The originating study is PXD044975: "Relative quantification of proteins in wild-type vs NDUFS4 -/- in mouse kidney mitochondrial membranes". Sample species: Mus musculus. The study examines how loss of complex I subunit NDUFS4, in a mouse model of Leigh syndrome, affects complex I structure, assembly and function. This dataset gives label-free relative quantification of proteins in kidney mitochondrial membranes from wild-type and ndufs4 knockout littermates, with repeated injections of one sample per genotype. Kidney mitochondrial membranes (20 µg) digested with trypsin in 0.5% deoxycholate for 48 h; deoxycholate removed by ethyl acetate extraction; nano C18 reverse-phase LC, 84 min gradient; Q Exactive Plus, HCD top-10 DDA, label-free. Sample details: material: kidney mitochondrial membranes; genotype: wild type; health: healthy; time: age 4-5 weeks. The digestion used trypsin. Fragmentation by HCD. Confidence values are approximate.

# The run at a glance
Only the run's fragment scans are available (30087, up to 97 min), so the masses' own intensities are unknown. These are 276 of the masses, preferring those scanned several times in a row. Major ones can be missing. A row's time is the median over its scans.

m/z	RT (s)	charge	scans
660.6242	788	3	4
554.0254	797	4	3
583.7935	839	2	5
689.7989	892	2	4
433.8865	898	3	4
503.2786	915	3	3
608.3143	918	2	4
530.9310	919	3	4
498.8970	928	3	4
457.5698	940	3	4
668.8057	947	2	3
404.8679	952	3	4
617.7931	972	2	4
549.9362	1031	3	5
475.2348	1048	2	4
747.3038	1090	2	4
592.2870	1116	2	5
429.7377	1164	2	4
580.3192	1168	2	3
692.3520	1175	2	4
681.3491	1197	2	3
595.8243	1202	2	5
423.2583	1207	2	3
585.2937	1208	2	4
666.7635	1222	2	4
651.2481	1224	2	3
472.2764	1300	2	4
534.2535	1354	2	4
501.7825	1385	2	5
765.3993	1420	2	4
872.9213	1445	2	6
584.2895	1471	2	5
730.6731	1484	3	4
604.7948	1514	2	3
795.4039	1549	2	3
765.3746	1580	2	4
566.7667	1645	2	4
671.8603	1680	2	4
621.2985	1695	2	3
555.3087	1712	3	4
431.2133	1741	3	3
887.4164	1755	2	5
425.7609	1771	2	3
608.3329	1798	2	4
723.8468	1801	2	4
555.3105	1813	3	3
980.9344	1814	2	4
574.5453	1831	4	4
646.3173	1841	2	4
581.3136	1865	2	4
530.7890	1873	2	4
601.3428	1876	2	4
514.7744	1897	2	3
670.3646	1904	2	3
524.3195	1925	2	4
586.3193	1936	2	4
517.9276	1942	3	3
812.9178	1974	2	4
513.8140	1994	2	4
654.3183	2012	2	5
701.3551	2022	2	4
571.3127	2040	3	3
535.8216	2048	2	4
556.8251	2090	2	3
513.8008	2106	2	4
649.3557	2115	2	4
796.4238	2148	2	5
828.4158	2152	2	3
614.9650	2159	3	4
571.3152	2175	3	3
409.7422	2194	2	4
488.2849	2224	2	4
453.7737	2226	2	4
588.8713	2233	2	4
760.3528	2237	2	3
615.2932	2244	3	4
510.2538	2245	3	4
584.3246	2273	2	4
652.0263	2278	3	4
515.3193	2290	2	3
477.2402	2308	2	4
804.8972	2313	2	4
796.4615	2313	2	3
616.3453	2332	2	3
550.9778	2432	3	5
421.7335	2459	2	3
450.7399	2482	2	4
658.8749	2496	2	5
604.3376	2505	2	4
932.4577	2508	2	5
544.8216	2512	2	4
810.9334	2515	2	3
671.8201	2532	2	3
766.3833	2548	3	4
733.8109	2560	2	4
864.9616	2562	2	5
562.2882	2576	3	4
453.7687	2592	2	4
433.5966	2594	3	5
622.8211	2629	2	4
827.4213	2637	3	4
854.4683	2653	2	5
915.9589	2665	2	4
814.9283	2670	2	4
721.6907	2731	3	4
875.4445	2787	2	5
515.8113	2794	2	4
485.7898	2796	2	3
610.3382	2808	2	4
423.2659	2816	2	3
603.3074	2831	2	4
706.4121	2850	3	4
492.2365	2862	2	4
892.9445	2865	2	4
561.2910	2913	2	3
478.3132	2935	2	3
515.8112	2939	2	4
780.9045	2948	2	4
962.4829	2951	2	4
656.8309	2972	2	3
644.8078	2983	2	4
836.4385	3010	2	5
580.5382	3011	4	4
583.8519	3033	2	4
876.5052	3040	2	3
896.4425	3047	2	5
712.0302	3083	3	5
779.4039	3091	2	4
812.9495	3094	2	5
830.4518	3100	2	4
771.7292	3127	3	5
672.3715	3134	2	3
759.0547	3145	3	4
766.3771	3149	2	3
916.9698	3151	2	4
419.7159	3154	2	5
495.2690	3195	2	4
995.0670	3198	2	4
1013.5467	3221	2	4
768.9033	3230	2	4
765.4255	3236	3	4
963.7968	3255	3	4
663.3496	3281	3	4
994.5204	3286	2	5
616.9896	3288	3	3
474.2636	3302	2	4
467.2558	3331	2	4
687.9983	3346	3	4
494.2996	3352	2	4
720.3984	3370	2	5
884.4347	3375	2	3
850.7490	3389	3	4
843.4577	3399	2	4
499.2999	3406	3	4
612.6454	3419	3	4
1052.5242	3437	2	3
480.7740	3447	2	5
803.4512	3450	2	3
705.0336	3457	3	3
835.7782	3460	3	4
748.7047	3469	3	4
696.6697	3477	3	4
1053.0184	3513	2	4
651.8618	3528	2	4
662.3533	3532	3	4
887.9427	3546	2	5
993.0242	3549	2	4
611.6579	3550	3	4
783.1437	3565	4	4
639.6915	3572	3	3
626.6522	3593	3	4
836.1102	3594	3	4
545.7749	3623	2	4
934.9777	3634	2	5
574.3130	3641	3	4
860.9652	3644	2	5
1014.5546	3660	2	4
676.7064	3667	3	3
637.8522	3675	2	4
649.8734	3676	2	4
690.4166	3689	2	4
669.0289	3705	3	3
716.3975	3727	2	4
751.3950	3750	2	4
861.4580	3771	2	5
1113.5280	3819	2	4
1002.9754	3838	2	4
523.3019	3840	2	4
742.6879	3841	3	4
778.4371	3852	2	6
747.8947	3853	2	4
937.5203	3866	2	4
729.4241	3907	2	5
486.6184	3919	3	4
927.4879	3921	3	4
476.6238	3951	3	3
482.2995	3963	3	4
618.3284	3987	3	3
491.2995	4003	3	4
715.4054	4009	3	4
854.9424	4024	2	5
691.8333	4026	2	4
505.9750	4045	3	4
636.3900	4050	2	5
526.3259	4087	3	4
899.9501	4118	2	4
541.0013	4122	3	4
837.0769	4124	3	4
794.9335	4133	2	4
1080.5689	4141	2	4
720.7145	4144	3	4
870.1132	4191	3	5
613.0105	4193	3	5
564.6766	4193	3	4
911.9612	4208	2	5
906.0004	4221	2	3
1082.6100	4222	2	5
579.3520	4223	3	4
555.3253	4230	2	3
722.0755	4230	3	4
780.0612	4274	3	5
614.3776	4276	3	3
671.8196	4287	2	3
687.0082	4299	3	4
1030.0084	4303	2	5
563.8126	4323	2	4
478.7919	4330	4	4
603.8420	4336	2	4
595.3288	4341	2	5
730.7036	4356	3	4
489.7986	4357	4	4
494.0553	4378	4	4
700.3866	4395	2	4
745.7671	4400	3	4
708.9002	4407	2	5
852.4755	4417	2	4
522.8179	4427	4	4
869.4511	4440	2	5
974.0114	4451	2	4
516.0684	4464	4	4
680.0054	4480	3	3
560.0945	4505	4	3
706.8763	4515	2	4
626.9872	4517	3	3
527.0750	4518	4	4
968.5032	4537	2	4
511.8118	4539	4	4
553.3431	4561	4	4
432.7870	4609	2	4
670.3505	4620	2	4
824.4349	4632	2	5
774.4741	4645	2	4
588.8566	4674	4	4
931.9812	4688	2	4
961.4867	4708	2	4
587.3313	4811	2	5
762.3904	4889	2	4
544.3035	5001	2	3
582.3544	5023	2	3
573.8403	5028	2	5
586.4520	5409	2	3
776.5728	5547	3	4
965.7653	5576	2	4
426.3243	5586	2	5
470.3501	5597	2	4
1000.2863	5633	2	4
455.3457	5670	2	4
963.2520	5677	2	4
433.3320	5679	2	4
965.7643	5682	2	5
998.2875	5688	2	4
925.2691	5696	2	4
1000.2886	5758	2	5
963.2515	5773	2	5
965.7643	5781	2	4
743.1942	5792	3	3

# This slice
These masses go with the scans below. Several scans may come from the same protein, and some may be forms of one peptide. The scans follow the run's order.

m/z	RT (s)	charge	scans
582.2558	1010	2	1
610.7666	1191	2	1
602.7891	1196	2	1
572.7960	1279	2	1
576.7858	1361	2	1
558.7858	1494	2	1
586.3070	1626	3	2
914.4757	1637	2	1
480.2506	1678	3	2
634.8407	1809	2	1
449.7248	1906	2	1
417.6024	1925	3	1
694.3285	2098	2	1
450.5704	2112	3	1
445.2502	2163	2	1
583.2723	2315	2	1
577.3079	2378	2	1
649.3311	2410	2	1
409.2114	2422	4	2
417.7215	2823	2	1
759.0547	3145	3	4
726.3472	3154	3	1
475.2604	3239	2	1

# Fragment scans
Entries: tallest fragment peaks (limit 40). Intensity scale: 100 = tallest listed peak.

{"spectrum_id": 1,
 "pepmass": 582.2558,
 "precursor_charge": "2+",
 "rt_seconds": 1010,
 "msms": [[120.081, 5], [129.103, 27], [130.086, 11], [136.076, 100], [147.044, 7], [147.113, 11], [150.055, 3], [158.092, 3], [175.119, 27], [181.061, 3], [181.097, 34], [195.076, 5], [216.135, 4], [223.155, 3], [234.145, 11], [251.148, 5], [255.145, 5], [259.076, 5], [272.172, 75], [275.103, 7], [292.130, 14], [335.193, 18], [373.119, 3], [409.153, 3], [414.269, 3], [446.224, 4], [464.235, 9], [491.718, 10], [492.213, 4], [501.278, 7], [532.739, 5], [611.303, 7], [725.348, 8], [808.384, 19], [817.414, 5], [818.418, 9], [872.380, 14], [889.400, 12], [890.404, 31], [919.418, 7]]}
Peak labels: 147.113 is y1 +K; 234.145 is y2 +S; 335.193 is y3 +T; 464.235 is y4 +E; 611.303 is y5 +F; 725.348 is y6 +N; 872.380 is y7 +M[+15.9949]; 292.130 is b2 +YQ; 129.103 is y1-H2O; 130.086 is y1-NH3; 216.135 is y2-H2O; 446.224 is y4-H2O; 808.384 is y7-CH4SO; 491.718 is y8-H2O++; 492.213 is y8-NH3++; 275.103 is b2-NH3; 409.153 is int. M[+15.9949]NF; 120.081 is immonium F; 136.076 is immonium Y
Proposed peptides:
1. YQM[+15.9949]NFETSK, 0.99
Source protein: Non-selective voltage-gated ion channel VDAC1 (Vdac1, Q60932)

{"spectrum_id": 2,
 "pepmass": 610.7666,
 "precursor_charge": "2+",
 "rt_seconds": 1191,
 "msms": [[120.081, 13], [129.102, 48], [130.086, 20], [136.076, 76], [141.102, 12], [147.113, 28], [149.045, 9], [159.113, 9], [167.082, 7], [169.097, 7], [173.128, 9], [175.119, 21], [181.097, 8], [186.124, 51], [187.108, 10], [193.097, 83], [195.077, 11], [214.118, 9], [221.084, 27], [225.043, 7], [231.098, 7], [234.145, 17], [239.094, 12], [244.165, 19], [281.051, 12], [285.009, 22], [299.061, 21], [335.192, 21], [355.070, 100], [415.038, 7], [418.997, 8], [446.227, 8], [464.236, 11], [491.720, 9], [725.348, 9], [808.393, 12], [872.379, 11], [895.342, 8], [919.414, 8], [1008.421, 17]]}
Relative to scan 1, this peptide measures about 57.02 Da heavier. Shared peaks include scan 1's y1, y2, y3, y4, y6 and y7.
Peak labels: 147.113 is y1 +K; 234.145 is y2 +S; 335.192 is y3 +T; 464.236 is y4 +E; 725.348 is y6 +NF; 872.379 is y7 +M[+15.9949]; 129.102 is y1-H2O; 130.086 is y1-NH3; 446.227 is y4-H2O; 491.720 is y8-H2O++; 193.097 is a2; 120.081 is immonium F; 136.076 is immonium Y
Proposed peptides:
1. GYQM[+15.9949]NFETSK, 0.99
Source protein: Non-selective voltage-gated ion channel VDAC1 (Vdac1, Q60932)

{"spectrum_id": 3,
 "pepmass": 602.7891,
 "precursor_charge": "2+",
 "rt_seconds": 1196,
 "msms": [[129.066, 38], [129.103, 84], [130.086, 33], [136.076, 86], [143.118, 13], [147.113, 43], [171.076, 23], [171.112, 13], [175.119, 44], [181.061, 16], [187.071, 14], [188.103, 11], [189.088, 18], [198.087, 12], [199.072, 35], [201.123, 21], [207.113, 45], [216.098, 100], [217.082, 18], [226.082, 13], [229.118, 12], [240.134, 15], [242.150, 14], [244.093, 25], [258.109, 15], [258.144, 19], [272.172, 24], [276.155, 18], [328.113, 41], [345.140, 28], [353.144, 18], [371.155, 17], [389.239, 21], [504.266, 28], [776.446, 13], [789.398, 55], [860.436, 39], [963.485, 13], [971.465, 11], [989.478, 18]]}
Peak labels: 147.113 is y1 +K; 276.155 is y2 +E; 389.239 is y3 +L; 504.266 is y4 +D; 789.398 is y7 +GEV; 860.436 is y8 +A; 989.478 is y9 +E; 216.098 is b2 +TN; 345.140 is b3 +E; 129.103 is y1-H2O; 130.086 is y1-NH3; 258.144 is y2-H2O; 971.465 is y9-H2O; 198.087 is b2-H2O; 199.072 is b2-NH3; 328.113 is b3-NH3; 188.103 is a2; 129.066 is int. AG; 187.071 is int. GE; 201.123 is int. EV-CO; 226.082 is int. NE-H2O; 229.118 is int. EV; 244.093 is int. NE; 258.109 is int. EAG
Proposed peptides:
1. TNEAGEVDLEK, 0.99
Source protein: Acyl-coenzyme A amino acid N-acyltransferase 1 (Acnat1, A2AKK5) (or a close relative)

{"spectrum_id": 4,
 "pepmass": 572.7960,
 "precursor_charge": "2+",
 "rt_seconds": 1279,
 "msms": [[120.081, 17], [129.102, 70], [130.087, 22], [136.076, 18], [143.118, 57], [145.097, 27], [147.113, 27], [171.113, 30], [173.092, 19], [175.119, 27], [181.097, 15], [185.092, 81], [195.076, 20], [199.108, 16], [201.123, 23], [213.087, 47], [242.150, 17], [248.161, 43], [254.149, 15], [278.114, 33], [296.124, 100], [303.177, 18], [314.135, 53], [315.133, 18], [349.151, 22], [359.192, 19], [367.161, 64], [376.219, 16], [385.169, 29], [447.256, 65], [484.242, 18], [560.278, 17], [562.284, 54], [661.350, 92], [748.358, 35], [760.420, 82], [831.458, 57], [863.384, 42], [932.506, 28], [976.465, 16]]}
Peak labels: 147.113 is y1 +K; 248.161 is y2 +T; 376.219 is y3 +Q; 447.256 is y4 +A; 562.284 is y5 +D; 661.350 is y6 +V; 760.420 is y7 +V; 831.458 is y8 +A; 932.506 is y9 +T; 213.087 is b2 +DP; 314.135 is b3 +T; 385.169 is b4 +A; 484.242 is b5 +V; 129.102 is y1-H2O; 130.087 is y1-NH3; 359.192 is y3-NH3; 195.076 is b2-H2O; 296.124 is b3-H2O; 367.161 is b4-H2O; 185.092 is a2; 143.118 is int. AV-CO; 145.097 is int. TA-CO; 171.113 is int. AV; 173.092 is int. TA; 181.097 is int. PT-H2O; 199.108 is int. PT
Proposed peptides:
1. DPTAVVDAQTK, 0.99
Source protein: Choline dehydrogenase, mitochondrial (Chdh, Q8BJ64)

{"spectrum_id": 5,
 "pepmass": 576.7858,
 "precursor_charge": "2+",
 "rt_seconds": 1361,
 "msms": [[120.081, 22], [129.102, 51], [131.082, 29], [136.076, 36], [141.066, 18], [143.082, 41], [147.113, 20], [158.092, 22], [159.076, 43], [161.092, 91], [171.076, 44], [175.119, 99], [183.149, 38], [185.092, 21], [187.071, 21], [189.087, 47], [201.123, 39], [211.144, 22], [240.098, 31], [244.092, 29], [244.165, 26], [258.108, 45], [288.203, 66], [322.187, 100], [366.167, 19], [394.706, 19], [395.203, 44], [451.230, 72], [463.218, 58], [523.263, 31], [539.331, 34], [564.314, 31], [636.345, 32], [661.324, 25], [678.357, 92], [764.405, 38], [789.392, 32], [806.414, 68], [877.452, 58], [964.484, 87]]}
Peak labels: 175.119 is y1 +R; 322.187 is y2 +F; 451.230 is y3 +E; 564.314 is y4 +I; 678.357 is y5 +N; 806.414 is y6 +Q; 877.452 is y7 +A; 964.484 is y8 +S; 189.087 is b2 +TS; 158.092 is y1-NH3; 661.324 is y5-NH3; 789.392 is y6-NH3; 394.706 is y6-H2O++; 171.076 is b2-H2O; 258.108 is b3-H2O; 161.092 is a2; 131.082 is int. SA-CO; 141.066 is int. SA-H2O; 159.076 is int. SA; 120.081 is immonium F
Proposed peptides:
1. TSSAQNIEFR, 0.99
Source protein: Cubilin (Cubn, Q9JLB4)

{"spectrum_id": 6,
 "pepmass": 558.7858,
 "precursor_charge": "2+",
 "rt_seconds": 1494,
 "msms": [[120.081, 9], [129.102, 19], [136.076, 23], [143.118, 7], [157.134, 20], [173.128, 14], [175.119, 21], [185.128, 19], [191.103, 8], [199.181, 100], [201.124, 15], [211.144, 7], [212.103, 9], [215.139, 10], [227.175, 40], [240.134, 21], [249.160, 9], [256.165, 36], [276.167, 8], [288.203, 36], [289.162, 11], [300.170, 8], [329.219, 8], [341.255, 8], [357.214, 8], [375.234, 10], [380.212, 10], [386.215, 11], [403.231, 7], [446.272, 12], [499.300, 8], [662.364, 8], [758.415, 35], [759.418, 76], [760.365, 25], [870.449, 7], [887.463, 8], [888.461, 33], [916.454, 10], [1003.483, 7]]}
Peak labels: 175.119 is y1 +R; 288.203 is y2 +L; 403.231 is y3 +D; 760.365 is y7; 916.454 is y9 +GV; 1003.483 is y10 +S; 201.124 is b2 +LS; 357.214 is b4 +GV; 240.134 is b3-H2O; 173.128 is a2; 329.219 is a4
Proposed peptides:
1. LSGVGNADDLR, 0.99
Source protein: Choline dehydrogenase, mitochondrial (Chdh, Q8BJ64)

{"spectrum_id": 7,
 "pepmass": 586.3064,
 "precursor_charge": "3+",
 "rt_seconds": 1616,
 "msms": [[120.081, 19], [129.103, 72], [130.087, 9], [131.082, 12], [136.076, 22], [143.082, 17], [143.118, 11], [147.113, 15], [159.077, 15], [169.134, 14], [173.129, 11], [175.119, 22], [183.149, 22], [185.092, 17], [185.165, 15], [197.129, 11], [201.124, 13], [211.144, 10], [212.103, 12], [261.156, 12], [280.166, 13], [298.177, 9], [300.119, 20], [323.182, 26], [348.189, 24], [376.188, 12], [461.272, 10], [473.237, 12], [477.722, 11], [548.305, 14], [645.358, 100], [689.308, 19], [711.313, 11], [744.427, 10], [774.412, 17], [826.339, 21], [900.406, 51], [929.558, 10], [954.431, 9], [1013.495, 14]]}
Peak labels: 147.113 is y1 +K; 261.156 is y2 +N; 131.082 is y2++; 348.189 is y3 +S; 461.272 is y4 +I; 548.305 is y5 +S; 645.358 is y6 +P; 323.182 is y6++; 744.427 is y7 +V; 159.077 is b2 +AS; 689.308 is b7; 900.406 is b9 +PN; 1013.495 is b10 +L; 129.103 is y1-H2O; 130.087 is y1-NH3; 169.134 is int. VP-CO; 173.129 is int. SI-CO; 185.092 is int. PS; 197.129 is int. VP; 201.124 is int. SI; 212.103 is int. PN; 280.166 is int. PSI-H2O; 298.177 is int. PSI
Proposed peptides:
1. ASGTKEDPNLVPSISNK, 0.99
Source protein: Cytochrome c oxidase subunit 5B, mitochondrial (Cox5b, P19536)

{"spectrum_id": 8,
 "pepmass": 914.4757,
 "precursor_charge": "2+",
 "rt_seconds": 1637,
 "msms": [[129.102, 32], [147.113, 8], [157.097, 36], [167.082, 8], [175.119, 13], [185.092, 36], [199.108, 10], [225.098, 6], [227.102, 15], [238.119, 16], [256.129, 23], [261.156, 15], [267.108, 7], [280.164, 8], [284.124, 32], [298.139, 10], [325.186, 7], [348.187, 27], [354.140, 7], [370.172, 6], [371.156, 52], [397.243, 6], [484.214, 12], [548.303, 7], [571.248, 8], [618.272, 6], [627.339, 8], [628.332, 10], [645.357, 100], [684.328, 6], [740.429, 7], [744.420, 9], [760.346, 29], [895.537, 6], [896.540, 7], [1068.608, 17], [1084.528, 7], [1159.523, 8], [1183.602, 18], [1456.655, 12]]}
Compared with scan 7, this peptide measures about 71.04 Da heavier. Recurring here: scan 7's y1, y2, y3, y5, y6 and y7. Moved by the same mass: scan 7's b7 to 760.346 (b8 here), b10 to 1084.528 (b11 here).
Peak labels: 147.113 is y1 +K; 261.156 is y2 +N; 348.187 is y3 +S; 548.303 is y5 +SI; 645.357 is y6 +P; 744.420 is y7 +V; 1068.608 is y10 +PNL; 760.346 is b8; 1084.528 is b11 +PNL; 1183.602 is b12 +V; 129.102 is y1-H2O; 627.339 is y6-H2O; 628.332 is y6-NH3; 370.172 is b5-H2O; 325.186 is int. PNL; 397.243 is int. LVPS
Proposed peptides:
1. AASGTKEDPNLVPSISNK, 0.90
Source protein: Cytochrome c oxidase subunit 5B, mitochondrial (Cox5b, P19536)

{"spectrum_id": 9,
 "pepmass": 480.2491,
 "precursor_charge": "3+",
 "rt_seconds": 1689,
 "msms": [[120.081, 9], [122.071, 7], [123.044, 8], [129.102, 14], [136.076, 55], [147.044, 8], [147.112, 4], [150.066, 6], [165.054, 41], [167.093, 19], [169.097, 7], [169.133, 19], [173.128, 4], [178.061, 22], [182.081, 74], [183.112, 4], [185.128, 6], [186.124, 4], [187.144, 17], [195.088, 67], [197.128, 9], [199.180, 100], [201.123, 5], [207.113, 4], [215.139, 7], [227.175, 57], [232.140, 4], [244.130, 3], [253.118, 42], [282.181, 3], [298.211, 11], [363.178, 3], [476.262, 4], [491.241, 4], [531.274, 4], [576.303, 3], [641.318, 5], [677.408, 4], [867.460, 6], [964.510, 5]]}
Peak labels: 182.081 is y1 +Y; 195.088 is b2 +GH; 363.178 is b4 +PA; 476.262 is b5 +L; 531.274 is b10++; 167.093 is a2; 282.181 is int. PAL; 136.076 is immonium Y
Proposed peptides:
1. GHPALEDKNVPVY, 0.90
Source protein: Choline dehydrogenase, mitochondrial (Chdh, Q8BJ64)

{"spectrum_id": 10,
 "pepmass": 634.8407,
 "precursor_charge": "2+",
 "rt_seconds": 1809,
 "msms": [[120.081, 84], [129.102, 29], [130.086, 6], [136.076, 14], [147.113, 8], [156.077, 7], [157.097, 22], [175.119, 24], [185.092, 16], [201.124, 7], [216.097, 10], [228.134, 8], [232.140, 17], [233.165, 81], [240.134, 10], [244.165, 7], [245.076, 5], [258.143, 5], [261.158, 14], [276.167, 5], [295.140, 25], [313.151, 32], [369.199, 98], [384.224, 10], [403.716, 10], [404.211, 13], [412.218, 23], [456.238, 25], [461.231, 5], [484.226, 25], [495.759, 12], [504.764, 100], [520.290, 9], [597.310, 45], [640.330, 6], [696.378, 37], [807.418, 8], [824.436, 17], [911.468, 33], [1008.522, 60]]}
Peak labels: 175.119 is y1 +R; 232.140 is y2 +G; 369.199 is y3 +H; 484.226 is y4 +D; 597.310 is y5 +I; 696.378 is y6 +V; 824.436 is y7 +Q; 911.468 is y8 +S; 456.238 is y8++; 1008.522 is y9 +P; 504.764 is y9++; 261.158 is b2 +FL; 807.418 is y7-NH3; 403.716 is y7-H2O++; 404.211 is y7-NH3++; 495.759 is y9-H2O++; 233.165 is a2; 157.097 is int. PS-CO; 185.092 is int. PS; 216.097 is int. SQ; 228.134 is int. QV; 295.140 is int. PSQ-H2O; 313.151 is int. PSQ; 412.218 is int. PSQV; 640.330 is int. PSQVID; 120.081 is immonium F
Proposed peptides:
1. FLPSQVIDHGR, 0.99
Source protein: Choline dehydrogenase, mitochondrial (Chdh, Q8BJ64)

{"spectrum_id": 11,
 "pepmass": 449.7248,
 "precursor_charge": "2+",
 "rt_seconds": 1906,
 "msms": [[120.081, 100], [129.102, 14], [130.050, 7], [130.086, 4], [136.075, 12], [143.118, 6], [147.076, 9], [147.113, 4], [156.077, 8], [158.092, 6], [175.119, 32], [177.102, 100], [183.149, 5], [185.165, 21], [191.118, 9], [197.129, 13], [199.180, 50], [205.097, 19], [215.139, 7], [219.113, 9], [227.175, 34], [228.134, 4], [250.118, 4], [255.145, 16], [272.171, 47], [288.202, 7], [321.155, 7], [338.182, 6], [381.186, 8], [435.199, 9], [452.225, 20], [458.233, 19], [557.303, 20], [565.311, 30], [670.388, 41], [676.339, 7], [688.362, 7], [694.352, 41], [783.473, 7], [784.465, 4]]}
Peak labels: 175.119 is y1 +R; 338.182 is y2 +Y; 452.225 is y3 +N; 565.311 is y4 +I; 694.352 is y5 +E; 205.097 is b2 +GF; 158.092 is y1-NH3; 321.155 is y2-NH3; 435.199 is y3-NH3; 676.339 is y5-H2O; 177.102 is a2; 228.134 is int. IN; 120.081 is immonium F; 136.075 is immonium Y
Proposed peptides:
1. GFEINYR, 0.99
Source protein: Cubilin (Cubn, Q9JLB4)
Probable second peptide in the scan: ILLVGEPR [z=2] - 227.175 is b2; 272.171 is y2; 458.233 is y4; 557.303 is y5; 670.388 is y6; 783.473 is y7

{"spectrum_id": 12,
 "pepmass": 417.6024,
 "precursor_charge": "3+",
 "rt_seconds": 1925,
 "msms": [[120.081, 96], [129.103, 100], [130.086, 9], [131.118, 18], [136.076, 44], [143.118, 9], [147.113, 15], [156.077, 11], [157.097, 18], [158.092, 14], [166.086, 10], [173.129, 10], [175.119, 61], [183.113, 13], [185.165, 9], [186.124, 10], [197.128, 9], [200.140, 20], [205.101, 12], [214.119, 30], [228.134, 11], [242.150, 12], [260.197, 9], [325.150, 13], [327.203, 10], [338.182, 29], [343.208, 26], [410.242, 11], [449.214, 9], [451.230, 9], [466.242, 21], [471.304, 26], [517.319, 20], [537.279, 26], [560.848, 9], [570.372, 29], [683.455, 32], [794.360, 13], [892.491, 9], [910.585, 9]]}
Peak labels: 175.119 is y1 +R; 343.208 is y3 +PA; 471.304 is y4 +K; 570.372 is y5 +V; 683.455 is y6 +L; 910.585 is y8 +NI; 242.150 is b2 +LQ; 158.092 is y1-NH3; 560.848 is y10-NH3++; 327.203 is int. VNI
Proposed peptides:
1. LQVNILVKPAR, 0.99
Source protein: Platelet glycoprotein 4 (Cd36, Q08857)

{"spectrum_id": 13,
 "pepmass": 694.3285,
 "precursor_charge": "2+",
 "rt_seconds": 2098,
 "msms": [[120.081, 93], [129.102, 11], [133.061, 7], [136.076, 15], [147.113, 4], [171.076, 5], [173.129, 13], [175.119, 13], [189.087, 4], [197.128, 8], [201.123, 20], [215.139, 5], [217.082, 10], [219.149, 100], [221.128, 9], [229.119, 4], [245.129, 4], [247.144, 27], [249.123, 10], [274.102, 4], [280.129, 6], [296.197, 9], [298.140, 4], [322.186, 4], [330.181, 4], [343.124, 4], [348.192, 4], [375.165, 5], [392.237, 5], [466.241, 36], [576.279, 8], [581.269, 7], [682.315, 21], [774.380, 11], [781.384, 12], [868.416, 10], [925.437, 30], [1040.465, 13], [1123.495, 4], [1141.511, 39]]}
Peak labels: 175.119 is y1 +R; 322.186 is y2 +F; 466.241 is y4 +SG; 581.269 is y5 +D; 682.315 is y6 +T; 781.384 is y7 +V; 868.416 is y8 +S; 925.437 is y9 +G; 1040.465 is y10 +D; 1141.511 is y11 +T; 247.144 is b2 +FV; 348.192 is b3 +T; 1123.495 is y11-H2O; 330.181 is b3-H2O; 219.149 is a2; 173.129 is int. VT-CO; 189.087 is int. TD-CO; 201.123 is int. VT; 217.082 is int. TD; 274.102 is int. TDG; 120.081 is immonium F
Proposed peptides:
1. FVTDGSVTDSGFR, 0.99
Source protein: Cubilin (Cubn, Q9JLB4)

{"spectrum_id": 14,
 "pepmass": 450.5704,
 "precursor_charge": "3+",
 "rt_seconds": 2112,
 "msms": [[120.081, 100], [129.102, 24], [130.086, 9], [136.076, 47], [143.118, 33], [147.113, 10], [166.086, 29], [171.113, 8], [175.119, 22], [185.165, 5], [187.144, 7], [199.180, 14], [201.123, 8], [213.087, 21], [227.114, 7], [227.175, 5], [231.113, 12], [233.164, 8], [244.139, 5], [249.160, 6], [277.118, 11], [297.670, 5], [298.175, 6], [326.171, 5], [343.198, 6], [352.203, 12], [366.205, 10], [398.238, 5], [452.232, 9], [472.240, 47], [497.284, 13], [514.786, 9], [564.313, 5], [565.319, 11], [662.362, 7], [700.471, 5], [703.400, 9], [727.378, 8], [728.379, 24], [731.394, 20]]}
Peak labels: 166.086 is y1 +F; 244.139 is b2 +SR; 497.284 is b5 +PGV; 297.670 is b6++ +P; 731.394 is b7 +H; 366.205 is b7++; 472.240 is b9++ +PD; 277.118 is y2-NH3; 227.114 is b2-NH3; 703.400 is a7; 213.087 is int. PD; 326.171 is int. PDI; 120.081 is immonium F
Proposed peptides:
1. SRPGVPHPDIQF, 0.99
Source protein: Choline dehydrogenase, mitochondrial (Chdh, Q8BJ64)

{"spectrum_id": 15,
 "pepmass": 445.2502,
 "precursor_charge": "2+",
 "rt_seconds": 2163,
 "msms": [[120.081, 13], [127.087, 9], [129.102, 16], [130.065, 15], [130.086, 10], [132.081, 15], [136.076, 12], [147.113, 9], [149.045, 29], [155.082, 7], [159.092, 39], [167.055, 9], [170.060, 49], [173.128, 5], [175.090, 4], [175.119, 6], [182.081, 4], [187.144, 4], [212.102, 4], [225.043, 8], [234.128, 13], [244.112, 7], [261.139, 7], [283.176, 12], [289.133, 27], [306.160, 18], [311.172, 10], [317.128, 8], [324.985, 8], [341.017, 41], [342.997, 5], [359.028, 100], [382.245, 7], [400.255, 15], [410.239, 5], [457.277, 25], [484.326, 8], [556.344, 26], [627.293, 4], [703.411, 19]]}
Peak labels: 147.113 is y1 +K; 400.255 is y4 +PGV; 457.277 is y5 +G; 556.344 is y6 +V; 703.411 is y7 +F; 129.102 is y1-H2O; 130.086 is y1-NH3; 382.245 is y4-H2O; 306.160 is a2; 212.102 is int. GPG; 311.172 is int. VGPG; 120.081 is immonium F; 159.092 is immonium W
Proposed peptides:
1. WFVGPGVK, 0.99
Source protein: Acyl-coenzyme A amino acid N-acyltransferase 1 (Acnat1, A2AKK5) (or a close relative)

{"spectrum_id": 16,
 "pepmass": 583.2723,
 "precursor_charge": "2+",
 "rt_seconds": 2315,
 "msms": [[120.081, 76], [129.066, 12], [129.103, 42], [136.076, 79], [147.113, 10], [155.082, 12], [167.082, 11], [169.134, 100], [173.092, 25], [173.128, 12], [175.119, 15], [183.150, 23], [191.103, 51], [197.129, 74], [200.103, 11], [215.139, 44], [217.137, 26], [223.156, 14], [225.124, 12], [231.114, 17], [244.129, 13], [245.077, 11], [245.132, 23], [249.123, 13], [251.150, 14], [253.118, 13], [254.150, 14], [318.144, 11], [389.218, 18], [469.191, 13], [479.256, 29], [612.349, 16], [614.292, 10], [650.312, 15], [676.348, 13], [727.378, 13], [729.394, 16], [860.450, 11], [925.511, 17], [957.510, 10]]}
Peak labels: 191.103 is y2 +TA; 173.092 is y2-H2O; 244.129 is y3-H2O; 225.124 is b2-H2O; 469.191 is b4-H2O; 215.139 is a2; 120.081 is immonium F
Proposed peptides:
1. EIEDAAQFATA, 0.60
2. none of these, 0.40
Source protein: Pyruvate dehydrogenase E1 component subunit alpha, somatic form, mitochondrial (Pdha1, P35486), if the peptide is right

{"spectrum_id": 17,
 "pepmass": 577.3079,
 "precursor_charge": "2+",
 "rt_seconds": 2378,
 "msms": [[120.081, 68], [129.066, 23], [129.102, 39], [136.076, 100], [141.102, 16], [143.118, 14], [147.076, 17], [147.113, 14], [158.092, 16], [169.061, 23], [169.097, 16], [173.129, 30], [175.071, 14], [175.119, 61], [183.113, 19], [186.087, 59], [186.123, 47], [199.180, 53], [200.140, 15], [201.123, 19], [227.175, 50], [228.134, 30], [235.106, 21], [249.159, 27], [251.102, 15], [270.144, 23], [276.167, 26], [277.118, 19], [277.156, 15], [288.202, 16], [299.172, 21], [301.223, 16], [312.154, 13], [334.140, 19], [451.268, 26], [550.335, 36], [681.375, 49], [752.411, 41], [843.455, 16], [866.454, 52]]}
Peak labels: 175.119 is y1 +R; 288.202 is y2 +I; 451.268 is y3 +Y; 550.335 is y4 +V; 681.375 is y5 +M; 752.411 is y6 +A; 866.454 is y7 +N; 175.071 is b2 +SS; 158.092 is y1-NH3; 270.144 is b3-H2O; 147.076 is a2; 299.172 is int. LNA; 136.076 is immonium Y
Proposed peptides:
1. SSLNAMVYIR, 0.99
Source protein: Choline dehydrogenase, mitochondrial (Chdh, Q8BJ64)

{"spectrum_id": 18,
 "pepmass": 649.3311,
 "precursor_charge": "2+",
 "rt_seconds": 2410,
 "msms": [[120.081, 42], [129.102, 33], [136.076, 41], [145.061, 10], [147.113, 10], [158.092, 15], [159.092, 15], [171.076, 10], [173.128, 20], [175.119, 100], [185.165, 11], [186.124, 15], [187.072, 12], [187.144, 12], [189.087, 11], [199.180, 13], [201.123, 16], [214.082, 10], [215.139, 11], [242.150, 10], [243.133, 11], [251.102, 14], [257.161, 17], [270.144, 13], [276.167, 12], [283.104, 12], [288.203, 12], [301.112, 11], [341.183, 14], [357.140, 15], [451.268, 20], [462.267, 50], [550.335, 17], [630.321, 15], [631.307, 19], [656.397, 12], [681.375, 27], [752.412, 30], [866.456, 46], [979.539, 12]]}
Compared with scan 17, this peptide measures about 144.05 Da heavier. The peaks in common include that scan's y1, y2, y3, y4, y5, y6 and y7.
Peak labels: 175.119 is y1 +R; 288.203 is y2 +I; 451.268 is y3 +Y; 550.335 is y4 +V; 681.375 is y5 +M; 752.412 is y6 +A; 866.456 is y7 +N; 979.539 is y8 +L; 145.061 is b2 +GS; 158.092 is y1-NH3; 214.082 is b3-H2O; 301.112 is b4-H2O; 173.128 is int. SL-CO; 201.123 is int. SL; 136.076 is immonium Y
Proposed peptides:
1. GSSSLNAMVYIR, 0.99
Source protein: Choline dehydrogenase, mitochondrial (Chdh, Q8BJ64)

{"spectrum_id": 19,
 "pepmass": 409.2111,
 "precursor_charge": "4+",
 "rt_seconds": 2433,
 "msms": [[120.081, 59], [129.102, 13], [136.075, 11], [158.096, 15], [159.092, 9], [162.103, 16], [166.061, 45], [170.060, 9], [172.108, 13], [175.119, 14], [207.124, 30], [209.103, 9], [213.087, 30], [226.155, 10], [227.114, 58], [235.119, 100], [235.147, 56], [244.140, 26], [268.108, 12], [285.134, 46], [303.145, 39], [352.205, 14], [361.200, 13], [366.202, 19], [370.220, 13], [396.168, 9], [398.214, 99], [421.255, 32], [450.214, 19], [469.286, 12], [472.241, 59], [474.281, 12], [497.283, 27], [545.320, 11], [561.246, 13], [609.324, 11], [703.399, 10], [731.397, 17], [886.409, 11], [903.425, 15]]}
Relative to scan 14, the neutral mass is about 284.13 Da heavier. The peaks in common include that scan's b2, b5, b7, b7++ and b9++. Shifted by that mass: that scan's y1 to 450.214 (y3 here).
Peak labels: 303.145 is y2 +HF; 450.214 is y3 +F; 244.140 is b2 +SR; 398.214 is b4 +PG; 497.283 is b5 +V; 731.397 is b7 +PH; 366.202 is b7++; 472.241 is b9++ +PD; 285.134 is y2-H2O; 561.246 is y4-NH3; 886.409 is y7-NH3; 227.114 is b2-NH3; 370.220 is a4; 469.286 is a5; 703.399 is a7; 207.124 is int. PH-CO; 213.087 is int. PD; 235.119 is int. PH; 120.081 is immonium F
Proposed peptides:
1. SRPGVPHPDIQFHF, 0.99
Source protein: Choline dehydrogenase, mitochondrial (Chdh, Q8BJ64)

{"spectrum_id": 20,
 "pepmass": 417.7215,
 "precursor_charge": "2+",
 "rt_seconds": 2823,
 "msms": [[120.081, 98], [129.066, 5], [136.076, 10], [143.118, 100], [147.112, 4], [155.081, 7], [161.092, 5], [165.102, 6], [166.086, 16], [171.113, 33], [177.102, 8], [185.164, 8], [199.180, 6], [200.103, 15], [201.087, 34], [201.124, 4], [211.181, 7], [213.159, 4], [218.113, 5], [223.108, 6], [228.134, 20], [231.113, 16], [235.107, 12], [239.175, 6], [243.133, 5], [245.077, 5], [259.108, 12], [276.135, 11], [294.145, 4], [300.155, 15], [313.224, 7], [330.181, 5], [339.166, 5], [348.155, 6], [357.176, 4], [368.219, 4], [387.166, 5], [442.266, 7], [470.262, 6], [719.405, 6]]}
Peak labels: 218.113 is y2 +QA; 171.113 is b2 +GL; 228.134 is b3 +G; 470.262 is b5 +LE; 200.103 is y2-H2O; 201.087 is y2-NH3; 348.155 is y3-NH3; 143.118 is a2; 442.266 is a5; 243.133 is int. LE; 276.135 is int. FQ; 300.155 is int. GLE; 120.081 is immonium F
Proposed peptides:
1. GLGLEFQA, 0.90
Source protein: Non-selective voltage-gated ion channel VDAC1 (Vdac1, Q60932)

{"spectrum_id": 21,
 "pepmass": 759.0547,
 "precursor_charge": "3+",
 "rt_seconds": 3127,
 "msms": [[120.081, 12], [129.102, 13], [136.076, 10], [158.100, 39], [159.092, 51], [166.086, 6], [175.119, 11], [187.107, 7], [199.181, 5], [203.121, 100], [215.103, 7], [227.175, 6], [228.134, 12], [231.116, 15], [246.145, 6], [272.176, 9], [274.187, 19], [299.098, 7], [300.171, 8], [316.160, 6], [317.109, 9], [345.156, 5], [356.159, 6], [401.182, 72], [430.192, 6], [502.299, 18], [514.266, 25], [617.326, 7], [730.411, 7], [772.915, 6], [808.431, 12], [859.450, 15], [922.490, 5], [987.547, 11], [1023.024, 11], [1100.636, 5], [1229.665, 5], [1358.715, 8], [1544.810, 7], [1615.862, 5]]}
Peak labels: 175.119 is y1 +R; 274.187 is y2 +V; 502.299 is y4 +VE; 617.326 is y5 +D; 730.411 is y6 +I; 859.450 is y7 +E; 987.547 is y8 +K; 1100.636 is y9 +L; 1229.665 is y10 +E; 1358.715 is y11 +E; 1544.810 is y13 +SV; 772.915 is y13++; 1615.862 is y14 +A; 808.431 is y14++; 922.490 is y16++ +N[+0.9840]L; 1023.024 is y18++ +NS; 231.116 is b2 +MV; 345.156 is b3 +N; 203.121 is a2; 187.107 is int. SV; 215.103 is int. DV; 299.098 is int. NSN[+0.9840]-H2O; 317.109 is int. NSN[+0.9840]; 430.192 is int. NSN[+0.9840]L
Proposed peptides:
1. MVNSN[+0.9840]LASVEELKEIDVEVR, 0.90
Source protein: Pyruvate dehydrogenase E1 component subunit alpha, somatic form, mitochondrial (Pdha1, P35486)

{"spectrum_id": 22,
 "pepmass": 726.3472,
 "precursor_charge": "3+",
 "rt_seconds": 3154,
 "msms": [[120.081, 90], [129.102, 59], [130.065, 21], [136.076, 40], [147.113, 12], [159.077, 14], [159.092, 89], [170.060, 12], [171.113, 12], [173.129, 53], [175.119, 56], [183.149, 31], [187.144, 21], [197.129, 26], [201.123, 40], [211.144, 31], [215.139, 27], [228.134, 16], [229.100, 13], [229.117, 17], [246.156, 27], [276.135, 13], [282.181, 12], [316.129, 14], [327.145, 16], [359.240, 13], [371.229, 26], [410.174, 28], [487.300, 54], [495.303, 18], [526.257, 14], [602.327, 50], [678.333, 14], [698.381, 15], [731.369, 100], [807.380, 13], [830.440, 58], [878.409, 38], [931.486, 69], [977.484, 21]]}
Peak labels: 175.119 is y1 +R; 246.156 is y2 +A; 359.240 is y3 +L; 487.300 is y4 +Q; 602.327 is y5 +D; 731.369 is y6 +E; 830.440 is y7 +V; 931.486 is y8 +T; 159.092 is immonium W
Proposed peptides:
1. WN[+0.9840]TDNTLGTEITVEDQLAR, 0.50
2. WNTDN[+0.9840]TLGTEITVEDQLAR, 0.35
3. none of these, 0.15
Positional isomers that this scan does not fully resolve.
Source protein: Non-selective voltage-gated ion channel VDAC1 (Vdac1, Q60932)

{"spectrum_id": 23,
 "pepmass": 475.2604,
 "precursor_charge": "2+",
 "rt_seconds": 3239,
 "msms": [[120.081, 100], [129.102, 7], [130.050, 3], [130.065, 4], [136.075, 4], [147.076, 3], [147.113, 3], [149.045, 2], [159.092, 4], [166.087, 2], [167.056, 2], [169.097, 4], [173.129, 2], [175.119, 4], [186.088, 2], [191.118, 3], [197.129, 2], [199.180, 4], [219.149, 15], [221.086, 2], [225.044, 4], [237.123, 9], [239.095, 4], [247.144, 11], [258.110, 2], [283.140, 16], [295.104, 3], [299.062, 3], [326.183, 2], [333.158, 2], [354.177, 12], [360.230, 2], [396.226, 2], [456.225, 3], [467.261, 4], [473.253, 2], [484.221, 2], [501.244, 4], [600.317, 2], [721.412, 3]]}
Peak labels: no assignments
Proposed peptides: unknown

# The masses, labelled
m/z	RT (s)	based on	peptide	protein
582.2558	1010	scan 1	YQM[+15.9949]NFETSK	Vdac1
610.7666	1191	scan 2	GYQM[+15.9949]NFETSK	Vdac1
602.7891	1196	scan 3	TNEAGEVDLEK	Acnat1 (or a close relative)
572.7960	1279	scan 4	DPTAVVDAQTK	Chdh
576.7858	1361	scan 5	TSSAQNIEFR	Cubn
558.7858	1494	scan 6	LSGVGNADDLR	Chdh
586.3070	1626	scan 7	ASGTKEDPNLVPSISNK	Cox5b
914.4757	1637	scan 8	AASGTKEDPNLVPSISNK	Cox5b
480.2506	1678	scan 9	GHPALEDKNVPVY	Chdh
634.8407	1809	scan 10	FLPSQVIDHGR	Chdh
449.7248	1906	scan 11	GFEINYR	Cubn
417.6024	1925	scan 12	LQVNILVKPAR	Cd36
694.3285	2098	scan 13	FVTDGSVTDSGFR	Cubn
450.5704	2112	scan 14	SRPGVPHPDIQF	Chdh
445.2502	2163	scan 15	WFVGPGVK	Acnat1 (or a close relative)
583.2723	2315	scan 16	EIEDAAQFATA (uncertain)	Pdha1, if the peptide is right
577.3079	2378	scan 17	SSLNAMVYIR	Chdh
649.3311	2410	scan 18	GSSSLNAMVYIR	Chdh
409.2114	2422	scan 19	SRPGVPHPDIQFHF	Chdh
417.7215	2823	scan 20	GLGLEFQA	Vdac1
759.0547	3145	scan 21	MVNSN[+0.9840]LASVEELKEIDVEVR	Pdha1
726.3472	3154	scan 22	WN[+0.9840]TDNTLGTEITVEDQLAR (site uncertain)	Vdac1
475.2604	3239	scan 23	unlabelled	-

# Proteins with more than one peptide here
- Scans 1, 2, 20 and 22: 4 peptides of Non-selective voltage-gated ion channel VDAC1 (Vdac1, Q60932). These scans cover residues 88-106, 165-174 and 289-296 of its 296 residues.
- Scans 3 and 15: 2 peptides of Acyl-coenzyme A amino acid N-acyltransferase 1 (Acnat1, A2AKK5). These scans cover residues 53-63 and 131-138 of its 416 residues. Each could also come from a close relative.
- Scans 4, 6, 9, 10, 14, 17, 18 and 19: 8 peptides of Choline dehydrogenase, mitochondrial (Chdh, Q8BJ64). These scans cover residues 132-143, 309-319, 391-414, 525-535 and 575-587 of its 596 residues.
- Scans 5, 11 and 13: 3 peptides of Cubilin (Cubn, Q9JLB4). These scans cover residues 52-61, 1269-1275 and 2430-2442 of its 3623 residues.
- Scans 7 and 8: 2 peptides of Cytochrome c oxidase subunit 5B, mitochondrial (Cox5b, P19536). These scans cover residues 68-85 of its 128 residues.